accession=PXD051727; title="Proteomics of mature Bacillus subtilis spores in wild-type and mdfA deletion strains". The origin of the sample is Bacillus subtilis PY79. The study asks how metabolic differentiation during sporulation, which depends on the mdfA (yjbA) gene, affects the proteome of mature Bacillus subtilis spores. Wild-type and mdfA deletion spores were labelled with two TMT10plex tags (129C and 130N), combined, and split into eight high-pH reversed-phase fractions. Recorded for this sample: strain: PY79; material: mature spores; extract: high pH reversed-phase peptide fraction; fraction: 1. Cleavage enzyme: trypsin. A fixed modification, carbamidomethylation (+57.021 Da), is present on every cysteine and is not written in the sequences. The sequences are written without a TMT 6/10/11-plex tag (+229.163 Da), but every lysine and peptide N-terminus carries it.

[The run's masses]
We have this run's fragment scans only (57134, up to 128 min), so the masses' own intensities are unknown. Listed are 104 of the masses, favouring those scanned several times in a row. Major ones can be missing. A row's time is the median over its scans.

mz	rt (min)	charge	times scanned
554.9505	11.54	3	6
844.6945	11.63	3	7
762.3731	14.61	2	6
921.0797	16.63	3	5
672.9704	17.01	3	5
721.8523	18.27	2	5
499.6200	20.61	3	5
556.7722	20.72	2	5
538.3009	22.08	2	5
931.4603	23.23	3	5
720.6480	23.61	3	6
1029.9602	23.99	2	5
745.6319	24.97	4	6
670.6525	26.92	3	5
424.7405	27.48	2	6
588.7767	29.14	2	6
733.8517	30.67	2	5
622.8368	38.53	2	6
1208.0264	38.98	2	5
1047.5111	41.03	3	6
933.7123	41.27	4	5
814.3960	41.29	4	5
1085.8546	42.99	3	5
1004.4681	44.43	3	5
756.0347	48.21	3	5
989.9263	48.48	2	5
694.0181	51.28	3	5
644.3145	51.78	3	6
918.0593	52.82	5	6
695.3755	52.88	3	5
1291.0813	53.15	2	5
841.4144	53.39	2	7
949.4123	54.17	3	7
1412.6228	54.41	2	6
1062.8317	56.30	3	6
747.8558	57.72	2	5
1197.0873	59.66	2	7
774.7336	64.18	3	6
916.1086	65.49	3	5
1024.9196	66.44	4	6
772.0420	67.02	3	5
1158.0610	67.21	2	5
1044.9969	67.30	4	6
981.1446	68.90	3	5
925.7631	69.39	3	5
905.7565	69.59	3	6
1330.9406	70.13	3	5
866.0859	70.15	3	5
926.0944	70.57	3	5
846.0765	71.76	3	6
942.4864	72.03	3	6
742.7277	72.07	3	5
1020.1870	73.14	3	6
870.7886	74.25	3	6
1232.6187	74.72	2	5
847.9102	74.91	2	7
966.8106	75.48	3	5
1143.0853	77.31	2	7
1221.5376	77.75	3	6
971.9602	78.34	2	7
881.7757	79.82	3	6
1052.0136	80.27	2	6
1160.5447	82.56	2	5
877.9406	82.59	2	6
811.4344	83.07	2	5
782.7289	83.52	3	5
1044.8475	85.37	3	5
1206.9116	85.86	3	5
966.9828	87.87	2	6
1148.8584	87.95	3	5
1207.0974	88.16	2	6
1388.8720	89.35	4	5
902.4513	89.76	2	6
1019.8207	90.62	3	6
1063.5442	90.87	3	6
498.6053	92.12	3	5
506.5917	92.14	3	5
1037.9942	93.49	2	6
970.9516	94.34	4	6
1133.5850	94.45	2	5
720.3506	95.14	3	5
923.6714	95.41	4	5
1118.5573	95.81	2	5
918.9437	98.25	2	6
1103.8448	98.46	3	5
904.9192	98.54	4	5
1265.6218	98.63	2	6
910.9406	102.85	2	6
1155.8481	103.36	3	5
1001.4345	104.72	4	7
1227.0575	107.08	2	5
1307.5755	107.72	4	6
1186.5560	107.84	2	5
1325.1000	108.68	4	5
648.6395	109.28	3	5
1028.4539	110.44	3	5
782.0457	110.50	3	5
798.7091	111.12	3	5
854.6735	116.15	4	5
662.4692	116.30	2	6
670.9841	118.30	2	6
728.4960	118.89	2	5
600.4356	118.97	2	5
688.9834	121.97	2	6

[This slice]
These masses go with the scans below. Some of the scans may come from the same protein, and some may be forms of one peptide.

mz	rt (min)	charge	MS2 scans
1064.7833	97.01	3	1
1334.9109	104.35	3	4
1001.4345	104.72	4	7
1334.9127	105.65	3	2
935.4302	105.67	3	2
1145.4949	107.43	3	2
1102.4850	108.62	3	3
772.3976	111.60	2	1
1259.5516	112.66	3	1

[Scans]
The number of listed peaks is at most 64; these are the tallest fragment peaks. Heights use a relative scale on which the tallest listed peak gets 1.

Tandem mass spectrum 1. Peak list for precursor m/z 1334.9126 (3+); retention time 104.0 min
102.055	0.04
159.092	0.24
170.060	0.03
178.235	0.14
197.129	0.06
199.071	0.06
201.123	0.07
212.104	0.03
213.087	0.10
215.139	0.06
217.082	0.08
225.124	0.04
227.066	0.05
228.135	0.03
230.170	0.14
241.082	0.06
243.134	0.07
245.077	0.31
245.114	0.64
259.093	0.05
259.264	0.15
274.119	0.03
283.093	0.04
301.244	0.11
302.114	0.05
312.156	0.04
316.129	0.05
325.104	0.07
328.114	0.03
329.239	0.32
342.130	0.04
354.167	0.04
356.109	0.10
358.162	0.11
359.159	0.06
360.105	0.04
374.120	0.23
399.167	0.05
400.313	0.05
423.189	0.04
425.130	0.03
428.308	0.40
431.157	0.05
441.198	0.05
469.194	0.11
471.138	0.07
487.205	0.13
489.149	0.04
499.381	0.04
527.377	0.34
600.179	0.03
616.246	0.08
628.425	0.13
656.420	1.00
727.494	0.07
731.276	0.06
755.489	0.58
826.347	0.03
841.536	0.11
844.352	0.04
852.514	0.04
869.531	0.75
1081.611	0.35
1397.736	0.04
Candidate peptides:
* VVVEVNPDWEEDDEEDWEDELDEELEDINPE [high]
Assignments: {"102.055": "imm. E", "159.092": "imm. W", "212.104": "internal NP", "213.087": "internal PD", "215.139": "internal EL-CO", "217.082": "internal ED-CO", "225.124": "internal EL-H2O", "227.066": "internal ED-H2O", "228.135": "internal IN", "230.170": "tag ion", "241.082": "internal EE-H2O", "243.134": "internal EL", "245.077": "internal ED", "245.114": "y2", "259.093": "internal EE", "274.119": "internal DW-CO", "301.244": "a1", "302.114": "internal DW", "316.129": "internal WE", "329.239": "b1", "342.130": "y3-NH3", "356.109": "internal EED-H2O", "358.162": "internal DEL", "359.159": "y3", "360.105": "internal EDD", "374.120": "internal EED", "399.167": "internal PDW", "400.313": "a2", "428.308": "b2", "431.157": "internal DWE", "487.205": "internal EDEL", "489.149": "internal EEDD", "499.381": "a3", "527.377": "b3", "628.425": "a4", "656.420": "b4", "727.494": "a5", "755.489": "b5", "841.536": "a6", "869.531": "b6", "1081.611": "b8"}

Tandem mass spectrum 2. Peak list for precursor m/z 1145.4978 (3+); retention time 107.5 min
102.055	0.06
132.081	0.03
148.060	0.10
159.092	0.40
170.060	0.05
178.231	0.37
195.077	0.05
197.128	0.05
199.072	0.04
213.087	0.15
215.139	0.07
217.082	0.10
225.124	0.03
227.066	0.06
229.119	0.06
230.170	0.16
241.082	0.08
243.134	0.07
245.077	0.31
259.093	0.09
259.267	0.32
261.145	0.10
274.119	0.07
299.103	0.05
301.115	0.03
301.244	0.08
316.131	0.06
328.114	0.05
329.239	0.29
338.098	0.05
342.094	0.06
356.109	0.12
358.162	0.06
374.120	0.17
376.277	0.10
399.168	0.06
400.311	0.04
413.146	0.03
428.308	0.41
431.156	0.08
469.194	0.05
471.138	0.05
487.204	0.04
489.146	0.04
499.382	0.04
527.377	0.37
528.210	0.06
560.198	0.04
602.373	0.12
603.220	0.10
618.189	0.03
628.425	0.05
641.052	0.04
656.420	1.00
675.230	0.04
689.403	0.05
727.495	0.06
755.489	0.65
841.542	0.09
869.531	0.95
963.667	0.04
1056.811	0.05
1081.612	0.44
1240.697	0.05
Compared with scan 1, this peptide measures about 568.24 Da lighter. Recurring here: that scan's b1, b2, b3, b4, b5, b6 and b8.
Candidate peptides:
* VVVEVNPDWEEDDEEDWEDELDEELE [high]
Assignments: {"102.055": "imm. E", "148.060": "y1", "159.092": "imm. W", "213.087": "internal PD", "217.082": "internal ED-CO", "227.066": "internal ED-H2O", "229.119": "internal VE", "230.170": "tag ion", "241.082": "internal EE-H2O", "243.134": "y2-H2O", "245.077": "internal ED", "259.093": "internal EE", "261.145": "y2", "301.244": "a1", "316.131": "internal WE", "329.239": "b1", "356.109": "internal EED-H2O", "358.162": "internal DEL", "374.120": "internal EED", "399.168": "internal PDW", "400.311": "a2", "413.146": "internal DWE-H2O", "428.308": "b2", "431.156": "internal DWE", "487.204": "internal EDEL", "489.146": "internal EEDD", "499.382": "a3", "527.377": "b3", "528.210": "internal PDWE", "560.198": "internal DWEE", "628.425": "a4", "656.420": "b4", "727.495": "a5", "755.489": "b5", "841.542": "a6", "869.531": "b6", "1081.612": "b8"}

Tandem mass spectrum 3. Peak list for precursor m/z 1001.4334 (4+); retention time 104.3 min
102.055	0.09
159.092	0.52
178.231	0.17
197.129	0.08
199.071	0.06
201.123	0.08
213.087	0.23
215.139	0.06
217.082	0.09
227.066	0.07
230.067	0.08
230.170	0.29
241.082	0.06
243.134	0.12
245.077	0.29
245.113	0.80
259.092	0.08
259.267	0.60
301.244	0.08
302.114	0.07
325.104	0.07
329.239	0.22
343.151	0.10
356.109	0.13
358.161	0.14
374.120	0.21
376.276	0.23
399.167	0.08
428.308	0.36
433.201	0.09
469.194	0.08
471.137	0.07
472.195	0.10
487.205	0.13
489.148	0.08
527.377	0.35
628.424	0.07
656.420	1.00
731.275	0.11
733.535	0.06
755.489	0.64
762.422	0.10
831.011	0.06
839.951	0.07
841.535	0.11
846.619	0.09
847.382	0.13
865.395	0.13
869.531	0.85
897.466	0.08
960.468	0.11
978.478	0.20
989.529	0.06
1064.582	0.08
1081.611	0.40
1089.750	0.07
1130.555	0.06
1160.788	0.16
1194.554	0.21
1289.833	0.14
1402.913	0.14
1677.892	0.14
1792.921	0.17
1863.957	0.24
The same neutral mass as scan 1, in a different charge state and at about the same time. Shared peaks include that scan's b1, b2, b3, b4, b5, b6, b8 and y2.
Candidate peptides:
* VVVEVNPDWEEDDEEDWEDELDEELEDINPE [high]
Assignments: {"102.055": "imm. E", "159.092": "imm. W", "213.087": "internal PD", "215.139": "internal EL-CO", "217.082": "internal ED-CO", "227.066": "internal ED-H2O", "230.170": "tag ion", "241.082": "internal EE-H2O", "243.134": "internal EL", "245.077": "internal ED", "245.113": "y2", "259.092": "internal EE", "301.244": "a1", "302.114": "internal DW", "329.239": "b1", "356.109": "internal EED-H2O", "358.161": "internal DEL", "374.120": "internal EED", "399.167": "internal PDW", "428.308": "b2", "487.205": "internal EDEL", "489.148": "internal EEDD", "527.377": "b3", "628.424": "a4", "656.420": "b4", "755.489": "b5", "841.535": "a6", "869.531": "b6", "1064.582": "b8-NH3", "1081.611": "b8"}

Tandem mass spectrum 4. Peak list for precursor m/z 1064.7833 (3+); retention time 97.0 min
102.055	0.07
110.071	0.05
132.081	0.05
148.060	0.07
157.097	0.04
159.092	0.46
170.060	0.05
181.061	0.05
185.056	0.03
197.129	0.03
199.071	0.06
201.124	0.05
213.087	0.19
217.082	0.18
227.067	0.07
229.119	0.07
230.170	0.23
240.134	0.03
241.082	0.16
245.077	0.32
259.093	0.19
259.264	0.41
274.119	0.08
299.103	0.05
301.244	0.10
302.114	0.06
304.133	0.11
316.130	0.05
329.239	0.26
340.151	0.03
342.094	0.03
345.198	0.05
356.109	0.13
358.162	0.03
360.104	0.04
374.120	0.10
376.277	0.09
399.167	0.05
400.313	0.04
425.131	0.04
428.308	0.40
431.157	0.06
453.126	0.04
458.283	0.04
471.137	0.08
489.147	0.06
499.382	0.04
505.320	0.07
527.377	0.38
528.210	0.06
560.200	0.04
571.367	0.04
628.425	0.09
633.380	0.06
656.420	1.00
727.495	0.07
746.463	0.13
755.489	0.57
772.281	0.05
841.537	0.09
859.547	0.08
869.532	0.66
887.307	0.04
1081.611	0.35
Relative to scan 2, the neutral mass is about 242.14 Da lighter. Shared peaks include scan 2's b1, b2, b3, b4, b5, b6, b8 and y1.
Candidate peptides:
* VVVEVNPDWEEDDEEDWEDELDEE [high]
Assignments: {"102.055": "imm. E", "148.060": "y1", "159.092": "imm. W", "201.124": "internal VE-CO", "213.087": "internal PD", "217.082": "internal ED-CO", "227.067": "internal ED-H2O", "229.119": "internal VE", "230.170": "tag ion", "245.077": "internal ED", "259.093": "y2-H2O", "274.119": "internal DW-CO", "301.244": "a1", "302.114": "internal DW", "316.130": "internal WE", "329.239": "b1", "340.151": "internal DEL-H2O", "342.094": "internal EDD-H2O", "358.162": "internal DEL", "360.104": "internal EDD", "374.120": "y3-H2O", "399.167": "internal PDW", "400.313": "a2", "428.308": "b2", "431.157": "internal DWE", "489.147": "internal EEDD", "499.382": "a3", "527.377": "b3", "528.210": "internal PDWE", "560.200": "internal DWEE", "628.425": "a4", "656.420": "b4", "727.495": "a5", "755.489": "b5", "772.281": "internal PDWEED", "841.537": "a6", "869.532": "b6", "1081.611": "b8"}

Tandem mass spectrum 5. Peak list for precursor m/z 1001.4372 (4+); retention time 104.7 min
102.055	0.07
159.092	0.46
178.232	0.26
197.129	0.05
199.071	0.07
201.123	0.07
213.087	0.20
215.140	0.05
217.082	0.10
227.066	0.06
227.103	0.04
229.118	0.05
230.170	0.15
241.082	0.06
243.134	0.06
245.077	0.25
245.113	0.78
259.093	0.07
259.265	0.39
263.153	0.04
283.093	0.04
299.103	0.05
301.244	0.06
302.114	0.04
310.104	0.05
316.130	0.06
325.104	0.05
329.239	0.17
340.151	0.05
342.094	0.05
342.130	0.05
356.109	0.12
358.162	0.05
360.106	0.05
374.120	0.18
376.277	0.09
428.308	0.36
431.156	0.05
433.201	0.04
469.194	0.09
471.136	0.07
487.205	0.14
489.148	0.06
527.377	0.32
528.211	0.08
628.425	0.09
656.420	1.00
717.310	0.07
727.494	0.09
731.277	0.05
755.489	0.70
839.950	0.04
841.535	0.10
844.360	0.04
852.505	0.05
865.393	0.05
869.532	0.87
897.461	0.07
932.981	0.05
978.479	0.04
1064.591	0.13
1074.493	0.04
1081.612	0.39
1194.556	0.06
The same neutral mass as scan 1, in a different charge state. The peaks in common include that scan's b1, b2, b3, b4, b5, b6, b8 and y2.
Candidate peptides:
* VVVEVNPDWEEDDEEDWEDELDEELEDINPE [high]
Assignments: {"102.055": "imm. E", "159.092": "imm. W", "201.123": "internal VE-CO", "213.087": "internal PD", "215.140": "internal EL-CO", "217.082": "internal ED-CO", "227.066": "internal ED-H2O", "227.103": "y2-H2O", "229.118": "internal VE", "230.170": "tag ion", "241.082": "internal EE-H2O", "243.134": "internal EL", "245.077": "internal ED", "245.113": "y2", "259.093": "internal EE", "301.244": "a1", "302.114": "internal DW", "316.130": "internal WE", "329.239": "b1", "340.151": "internal DEL-H2O", "342.094": "internal EDD-H2O", "342.130": "y3-NH3", "356.109": "internal EED-H2O", "358.162": "internal DEL", "360.106": "internal EDD", "374.120": "internal EED", "428.308": "b2", "431.156": "internal DWE", "487.205": "internal EDEL", "489.148": "internal EEDD", "527.377": "b3", "528.211": "internal PDWE", "628.425": "a4", "656.420": "b4", "727.494": "a5", "755.489": "b5", "841.535": "a6", "852.505": "b6-NH3", "869.532": "b6", "1064.591": "b8-NH3", "1081.612": "b8"}

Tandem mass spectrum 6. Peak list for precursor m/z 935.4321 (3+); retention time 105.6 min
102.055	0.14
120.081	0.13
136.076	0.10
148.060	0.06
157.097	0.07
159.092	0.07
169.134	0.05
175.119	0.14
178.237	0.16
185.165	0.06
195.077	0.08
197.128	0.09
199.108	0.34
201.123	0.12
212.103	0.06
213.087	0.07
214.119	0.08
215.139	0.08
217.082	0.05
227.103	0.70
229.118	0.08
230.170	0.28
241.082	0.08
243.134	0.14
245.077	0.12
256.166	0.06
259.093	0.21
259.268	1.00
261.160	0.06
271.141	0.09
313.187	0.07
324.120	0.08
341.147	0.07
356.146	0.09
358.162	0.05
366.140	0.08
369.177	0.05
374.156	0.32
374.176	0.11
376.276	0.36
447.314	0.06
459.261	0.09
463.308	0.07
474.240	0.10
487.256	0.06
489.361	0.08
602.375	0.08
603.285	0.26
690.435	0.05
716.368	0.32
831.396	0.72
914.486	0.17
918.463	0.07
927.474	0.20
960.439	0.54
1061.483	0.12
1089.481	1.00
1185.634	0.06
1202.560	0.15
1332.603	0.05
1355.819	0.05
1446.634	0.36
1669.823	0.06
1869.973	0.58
Candidate peptides:
* EDELDEELEDINPEFLVGDPEE [high]
Assignments: {"102.055": "imm. E", "120.081": "imm. F", "148.060": "y1", "230.170": "tag ion", "259.093": "y2-H2O", "341.147": "internal NPE", "356.146": "y3-H2O", "358.162": "internal DEL", "369.177": "internal VGDP", "374.156": "y3", "474.240": "b2", "487.256": "internal PEFL", "603.285": "b3", "716.368": "b4", "831.396": "b5", "960.439": "b6", "1061.483": "a7", "1089.481": "b7", "1202.560": "b8", "1446.634": "b10"}

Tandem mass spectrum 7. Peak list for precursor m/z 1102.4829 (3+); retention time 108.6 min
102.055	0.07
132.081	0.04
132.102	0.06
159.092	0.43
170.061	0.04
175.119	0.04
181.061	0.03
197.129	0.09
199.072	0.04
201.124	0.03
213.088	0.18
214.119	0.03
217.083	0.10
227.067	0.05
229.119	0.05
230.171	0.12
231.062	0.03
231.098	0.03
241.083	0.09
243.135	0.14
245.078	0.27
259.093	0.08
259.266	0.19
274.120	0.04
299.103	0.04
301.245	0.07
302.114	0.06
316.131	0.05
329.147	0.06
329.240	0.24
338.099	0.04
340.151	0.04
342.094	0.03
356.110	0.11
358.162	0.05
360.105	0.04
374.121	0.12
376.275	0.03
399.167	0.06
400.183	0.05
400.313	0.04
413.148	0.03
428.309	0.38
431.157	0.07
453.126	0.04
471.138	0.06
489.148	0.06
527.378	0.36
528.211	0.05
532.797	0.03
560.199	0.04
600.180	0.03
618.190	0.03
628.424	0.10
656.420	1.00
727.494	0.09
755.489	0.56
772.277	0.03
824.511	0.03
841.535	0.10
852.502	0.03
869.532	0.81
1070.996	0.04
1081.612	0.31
Relative to scan 4, this peptide measures about 113.10 Da heavier. Recurring here: that scan's b1, b2, b3, b4, b5, b6 and b8.
Candidate peptides:
* VVVEVNPDWEEDDEEDWEDELDEEL [high]
Assignments: {"102.055": "imm. E", "132.102": "y1", "159.092": "imm. W", "201.124": "internal VE-CO", "213.088": "internal PD", "214.119": "internal VN", "217.083": "internal ED-CO", "227.067": "internal ED-H2O", "229.119": "internal VE", "230.171": "tag ion", "231.062": "internal DD", "231.098": "internal EE-CO", "241.083": "internal EE-H2O", "243.135": "y2-H2O", "245.078": "internal ED", "259.093": "internal EE", "274.120": "internal DW-CO", "301.245": "a1", "302.114": "internal DW", "316.131": "internal WE", "329.240": "b1", "340.151": "internal DEL-H2O", "342.094": "internal EDD-H2O", "356.110": "internal EED-H2O", "358.162": "internal DEL", "360.105": "internal EDD", "374.121": "internal EED", "399.167": "internal PDW", "400.313": "a2", "413.148": "internal DWE-H2O", "428.309": "b2", "431.157": "internal DWE", "489.148": "internal EEDD", "527.378": "b3", "528.211": "internal PDWE", "560.199": "internal DWEE", "628.424": "a4", "656.420": "b4", "727.494": "a5", "755.489": "b5", "772.277": "internal PDWEED", "841.535": "a6", "852.502": "b6-NH3", "869.532": "b6", "1081.612": "b8"}

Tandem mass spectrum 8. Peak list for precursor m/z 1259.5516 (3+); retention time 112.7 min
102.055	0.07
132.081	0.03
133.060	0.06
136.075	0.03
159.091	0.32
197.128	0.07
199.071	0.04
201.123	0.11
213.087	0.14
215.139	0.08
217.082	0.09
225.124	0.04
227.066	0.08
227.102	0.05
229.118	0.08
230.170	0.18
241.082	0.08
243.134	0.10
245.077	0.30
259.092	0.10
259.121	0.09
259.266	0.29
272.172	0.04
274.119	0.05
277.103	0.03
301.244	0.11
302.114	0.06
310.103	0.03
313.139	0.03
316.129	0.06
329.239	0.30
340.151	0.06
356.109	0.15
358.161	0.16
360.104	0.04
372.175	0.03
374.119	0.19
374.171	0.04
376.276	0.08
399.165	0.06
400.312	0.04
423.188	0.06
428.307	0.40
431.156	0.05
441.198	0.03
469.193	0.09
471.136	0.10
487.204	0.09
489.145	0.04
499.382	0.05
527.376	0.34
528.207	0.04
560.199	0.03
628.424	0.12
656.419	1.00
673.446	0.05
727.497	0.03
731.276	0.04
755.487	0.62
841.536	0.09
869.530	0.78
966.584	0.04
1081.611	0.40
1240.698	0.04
Compared with scan 3, this peptide measures about 226.07 Da lighter. Recurring here: scan 3's b1, b2, b3, b4, b5, b6 and b8.
Candidate peptides:
* VVVEVNPDWEEDDEEDWEDELDEELEDIN [high]
Assignments: {"102.055": "imm. E", "133.060": "y1", "159.091": "imm. W", "213.087": "internal PD", "215.139": "internal EL-CO", "217.082": "internal ED-CO", "225.124": "internal EL-H2O", "227.066": "internal ED-H2O", "229.118": "y2-NH3", "230.170": "tag ion", "241.082": "internal EE-H2O", "243.134": "internal EL", "245.077": "internal ED", "259.092": "internal EE", "274.119": "internal DW-CO", "301.244": "a1", "302.114": "internal DW", "316.129": "internal WE", "329.239": "b1", "340.151": "internal DEL-H2O", "356.109": "internal EED-H2O", "358.161": "internal DEL", "360.104": "internal EDD", "372.175": "internal EEL", "374.119": "internal EED", "399.165": "internal PDW", "400.312": "a2", "428.307": "b2", "431.156": "internal DWE", "487.204": "internal EDEL", "489.145": "internal EEDD", "499.382": "a3", "527.376": "b3", "528.207": "internal PDWE", "560.199": "internal DWEE", "628.424": "a4", "656.419": "b4", "727.497": "a5", "755.487": "b5", "841.536": "a6", "869.530": "b6", "966.584": "b7", "1081.611": "b8"}

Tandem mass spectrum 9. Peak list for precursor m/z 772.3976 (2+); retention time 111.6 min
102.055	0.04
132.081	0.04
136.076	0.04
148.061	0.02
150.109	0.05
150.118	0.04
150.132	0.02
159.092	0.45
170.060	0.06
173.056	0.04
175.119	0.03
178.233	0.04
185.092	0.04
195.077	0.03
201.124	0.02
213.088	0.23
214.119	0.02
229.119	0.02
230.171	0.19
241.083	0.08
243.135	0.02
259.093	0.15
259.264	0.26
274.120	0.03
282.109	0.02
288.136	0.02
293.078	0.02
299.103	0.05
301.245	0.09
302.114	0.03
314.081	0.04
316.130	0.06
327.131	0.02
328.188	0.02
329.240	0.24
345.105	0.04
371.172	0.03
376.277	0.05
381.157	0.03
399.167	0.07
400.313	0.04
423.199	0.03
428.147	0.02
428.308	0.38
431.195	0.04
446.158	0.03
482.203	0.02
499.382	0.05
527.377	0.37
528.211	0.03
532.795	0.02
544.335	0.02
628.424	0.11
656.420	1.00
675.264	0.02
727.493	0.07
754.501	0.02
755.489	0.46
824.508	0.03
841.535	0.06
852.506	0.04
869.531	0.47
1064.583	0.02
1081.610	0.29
Compared with scan 4, this peptide measures about 1648.55 Da lighter. Shared peaks include scan 4's b1, b2, b3, b4, b5, b6, b8 and y1.
Candidate peptides:
* VVVEVNPDWEE [very high]
Assignments: {"102.055": "imm. E", "148.061": "y1", "159.092": "imm. W", "185.092": "internal PD-CO", "201.124": "internal VE-CO", "213.088": "internal PD", "214.119": "internal VN", "229.119": "internal VE", "230.171": "tag ion", "259.093": "y2-H2O", "274.120": "internal DW-CO", "288.136": "internal WE-CO", "301.245": "a1", "302.114": "internal DW", "316.130": "internal WE", "327.131": "internal NPD", "328.188": "internal VVE", "329.240": "b1", "399.167": "internal PDW", "400.313": "a2", "428.308": "b2", "499.382": "a3", "527.377": "b3", "528.211": "internal PDWE", "628.424": "a4", "656.420": "b4", "675.264": "y5", "727.493": "a5", "755.489": "b5", "841.535": "a6", "852.506": "b6-NH3", "869.531": "b6", "1064.583": "b8-NH3", "1081.610": "b8"}

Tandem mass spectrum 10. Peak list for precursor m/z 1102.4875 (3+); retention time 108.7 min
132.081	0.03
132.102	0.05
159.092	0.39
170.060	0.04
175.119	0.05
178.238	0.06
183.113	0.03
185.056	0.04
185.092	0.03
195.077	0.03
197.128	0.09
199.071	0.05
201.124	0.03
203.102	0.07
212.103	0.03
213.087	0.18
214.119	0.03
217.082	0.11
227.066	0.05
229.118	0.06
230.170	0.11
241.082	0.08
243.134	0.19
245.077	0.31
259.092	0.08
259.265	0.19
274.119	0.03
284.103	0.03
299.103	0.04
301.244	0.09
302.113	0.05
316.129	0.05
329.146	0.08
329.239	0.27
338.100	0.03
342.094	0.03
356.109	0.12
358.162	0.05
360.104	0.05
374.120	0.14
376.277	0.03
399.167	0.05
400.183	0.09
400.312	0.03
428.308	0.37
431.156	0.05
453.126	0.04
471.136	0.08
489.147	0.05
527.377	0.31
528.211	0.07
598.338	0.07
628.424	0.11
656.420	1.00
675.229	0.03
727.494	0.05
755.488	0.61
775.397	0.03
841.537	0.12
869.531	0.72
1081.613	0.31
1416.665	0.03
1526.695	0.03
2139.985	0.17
The same precursor as scan 7 and at about the same time. Shared peaks include that scan's b1, b2, b3, b4, b5, b6, b8 and y1.
Candidate peptides:
* VVVEVNPDWEEDDEEDWEDELDEEL [high]
Assignments: {"132.102": "y1", "159.092": "imm. W", "185.092": "internal PD-CO", "201.124": "internal VE-CO", "212.103": "internal NP", "213.087": "internal PD", "214.119": "internal VN", "217.082": "internal ED-CO", "227.066": "internal ED-H2O", "229.118": "internal VE", "230.170": "tag ion", "241.082": "internal EE-H2O", "243.134": "y2-H2O", "245.077": "internal ED", "259.092": "internal EE", "274.119": "internal DW-CO", "301.244": "a1", "302.113": "internal DW", "316.129": "internal WE", "329.239": "b1", "342.094": "internal EDD-H2O", "356.109": "internal EED-H2O", "358.162": "internal DEL", "360.104": "internal EDD", "374.120": "internal EED", "399.167": "internal PDW", "400.312": "a2", "428.308": "b2", "431.156": "internal DWE", "489.147": "internal EEDD", "527.377": "b3", "528.211": "internal PDWE", "628.424": "a4", "656.420": "b4", "727.494": "a5", "755.488": "b5", "841.537": "a6", "869.531": "b6", "1081.613": "b8"}

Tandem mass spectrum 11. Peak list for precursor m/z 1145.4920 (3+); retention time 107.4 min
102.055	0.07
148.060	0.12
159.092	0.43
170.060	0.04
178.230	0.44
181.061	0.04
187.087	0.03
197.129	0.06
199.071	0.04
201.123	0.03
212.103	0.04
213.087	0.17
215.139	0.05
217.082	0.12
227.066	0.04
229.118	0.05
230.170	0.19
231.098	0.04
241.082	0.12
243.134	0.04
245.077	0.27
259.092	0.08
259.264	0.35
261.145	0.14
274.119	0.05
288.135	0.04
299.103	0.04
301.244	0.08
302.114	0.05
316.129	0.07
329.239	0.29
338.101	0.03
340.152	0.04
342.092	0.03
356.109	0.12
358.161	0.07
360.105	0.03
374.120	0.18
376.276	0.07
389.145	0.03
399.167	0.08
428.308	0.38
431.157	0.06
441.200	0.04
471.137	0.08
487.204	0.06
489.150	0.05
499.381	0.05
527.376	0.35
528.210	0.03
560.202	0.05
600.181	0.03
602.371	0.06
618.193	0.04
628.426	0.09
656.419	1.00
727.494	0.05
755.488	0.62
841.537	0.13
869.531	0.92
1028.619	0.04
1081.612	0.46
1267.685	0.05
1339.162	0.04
Same precursor as scan 2 and at about the same time. The peaks in common include that scan's b2, b3, b4, b5, b6, b8, y1 and y2.
Candidate peptides:
* VVVEVNPDWEEDDEEDWEDELDEELE [high]
Assignments: {"102.055": "imm. E", "148.060": "y1", "159.092": "imm. W", "201.123": "internal VE-CO", "212.103": "internal NP", "213.087": "internal PD", "217.082": "internal ED-CO", "227.066": "internal ED-H2O", "229.118": "internal VE", "230.170": "tag ion", "231.098": "internal EE-CO", "241.082": "internal EE-H2O", "243.134": "y2-H2O", "245.077": "internal ED", "259.092": "internal EE", "261.145": "y2", "274.119": "internal DW-CO", "288.135": "internal WE-CO", "301.244": "a1", "302.114": "internal DW", "316.129": "internal WE", "329.239": "b1", "340.152": "internal DEL-H2O", "342.092": "internal EDD-H2O", "356.109": "internal EED-H2O", "358.161": "internal DEL", "360.105": "internal EDD", "374.120": "internal EED", "399.167": "internal PDW", "428.308": "b2", "431.157": "internal DWE", "487.204": "internal EDEL", "489.150": "internal EEDD", "499.381": "a3", "527.376": "b3", "528.210": "internal PDWE", "560.202": "internal DWEE", "628.426": "a4", "656.419": "b4", "727.494": "a5", "755.488": "b5", "841.537": "a6", "869.531": "b6", "1081.612": "b8", "1267.685": "b9"}

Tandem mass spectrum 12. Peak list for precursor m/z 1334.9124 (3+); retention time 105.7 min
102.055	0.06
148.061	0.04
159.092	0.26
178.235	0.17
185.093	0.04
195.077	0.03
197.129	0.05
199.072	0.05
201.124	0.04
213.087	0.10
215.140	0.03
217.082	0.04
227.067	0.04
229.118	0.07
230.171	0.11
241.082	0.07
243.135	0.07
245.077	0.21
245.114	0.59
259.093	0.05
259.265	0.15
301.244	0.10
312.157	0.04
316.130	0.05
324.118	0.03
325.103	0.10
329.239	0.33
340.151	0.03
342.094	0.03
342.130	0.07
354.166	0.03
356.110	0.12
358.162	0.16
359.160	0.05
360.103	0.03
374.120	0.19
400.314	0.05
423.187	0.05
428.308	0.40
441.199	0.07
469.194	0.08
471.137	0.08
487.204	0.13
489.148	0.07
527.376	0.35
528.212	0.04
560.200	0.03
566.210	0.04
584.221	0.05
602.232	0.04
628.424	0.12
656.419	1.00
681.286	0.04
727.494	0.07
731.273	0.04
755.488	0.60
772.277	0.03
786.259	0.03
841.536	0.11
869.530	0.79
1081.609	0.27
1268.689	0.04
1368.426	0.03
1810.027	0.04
Same precursor as scan 1, but 2 min later. Shared peaks include that scan's b2, b3, b4, b5, b6, b8, y2 and y3.
Candidate peptides:
* VVVEVNPDWEEDDEEDWEDELDEELEDINPE [high]
Assignments: {"102.055": "imm. E", "148.061": "y1", "159.092": "imm. W", "185.093": "internal PD-CO", "201.124": "internal VE-CO", "213.087": "internal PD", "215.140": "internal EL-CO", "217.082": "internal ED-CO", "227.067": "internal ED-H2O", "229.118": "internal VE", "230.171": "tag ion", "241.082": "internal EE-H2O", "243.135": "internal EL", "245.077": "internal ED", "245.114": "y2", "259.093": "internal EE", "301.244": "a1", "316.130": "internal WE", "329.239": "b1", "340.151": "internal DEL-H2O", "342.094": "internal EDD-H2O", "342.130": "y3-NH3", "356.110": "internal EED-H2O", "358.162": "internal DEL", "359.160": "y3", "360.103": "internal EDD", "374.120": "internal EED", "400.314": "a2", "428.308": "b2", "487.204": "internal EDEL", "489.148": "internal EEDD", "527.376": "b3", "528.212": "internal PDWE", "560.200": "internal DWEE", "628.424": "a4", "656.419": "b4", "727.494": "a5", "755.488": "b5", "772.277": "internal PDWEED", "841.536": "a6", "869.530": "b6", "1081.609": "b8"}

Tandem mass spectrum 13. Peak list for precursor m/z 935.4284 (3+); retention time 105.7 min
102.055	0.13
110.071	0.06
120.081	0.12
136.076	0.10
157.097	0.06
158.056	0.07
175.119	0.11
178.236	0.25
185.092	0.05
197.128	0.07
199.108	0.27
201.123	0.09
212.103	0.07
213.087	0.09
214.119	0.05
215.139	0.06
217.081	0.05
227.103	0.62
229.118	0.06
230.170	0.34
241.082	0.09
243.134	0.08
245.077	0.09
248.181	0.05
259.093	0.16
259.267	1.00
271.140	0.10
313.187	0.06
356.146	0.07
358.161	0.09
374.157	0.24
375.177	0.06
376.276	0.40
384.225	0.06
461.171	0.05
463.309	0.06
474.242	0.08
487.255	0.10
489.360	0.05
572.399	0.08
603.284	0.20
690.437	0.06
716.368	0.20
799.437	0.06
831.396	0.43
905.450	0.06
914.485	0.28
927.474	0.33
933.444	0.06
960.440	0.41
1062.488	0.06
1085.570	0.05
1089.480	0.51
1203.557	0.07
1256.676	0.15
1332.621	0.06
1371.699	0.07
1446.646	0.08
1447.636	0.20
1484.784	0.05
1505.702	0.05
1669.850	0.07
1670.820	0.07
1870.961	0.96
Same precursor as scan 6 and at about the same time. Recurring here: scan 6's b2, b3, b4, b5, b6, b7, b10 and y3.
Candidate peptides:
* EDELDEELEDINPEFLVGDPEE [high]
Assignments: {"102.055": "imm. E", "120.081": "imm. F", "230.170": "tag ion", "259.093": "y2-H2O", "356.146": "y3-H2O", "358.161": "internal DEL", "374.157": "y3", "474.242": "b2", "487.255": "internal PEFL", "603.284": "b3", "716.368": "b4", "831.396": "b5", "960.440": "b6", "1089.480": "b7", "1446.646": "b10"}

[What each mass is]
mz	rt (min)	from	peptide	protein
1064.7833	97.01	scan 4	VVVEVNPDWEEDDEEDWEDELDEE	cotE
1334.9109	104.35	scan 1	VVVEVNPDWEEDDEEDWEDELDEELEDINPE	cotE
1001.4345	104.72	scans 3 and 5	VVVEVNPDWEEDDEEDWEDELDEELEDINPE	cotE
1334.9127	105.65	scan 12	VVVEVNPDWEEDDEEDWEDELDEELEDINPE	cotE
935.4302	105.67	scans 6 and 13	EDELDEELEDINPEFLVGDPEE	cotE
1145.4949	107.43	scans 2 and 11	VVVEVNPDWEEDDEEDWEDELDEELE	cotE
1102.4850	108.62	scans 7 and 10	VVVEVNPDWEEDDEEDWEDELDEEL	cotE
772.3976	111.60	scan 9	VVVEVNPDWEE	cotE
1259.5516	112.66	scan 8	VVVEVNPDWEEDDEEDWEDELDEELEDIN	cotE

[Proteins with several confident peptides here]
- Scans 1, 2, 3, 4, 5, 6, 7, 8, 9, 10, 11, 12 and 13: 7 peptides of Spore coat protein E (cotE, P14016). These scans cover residues 143-181 of its 181 residues.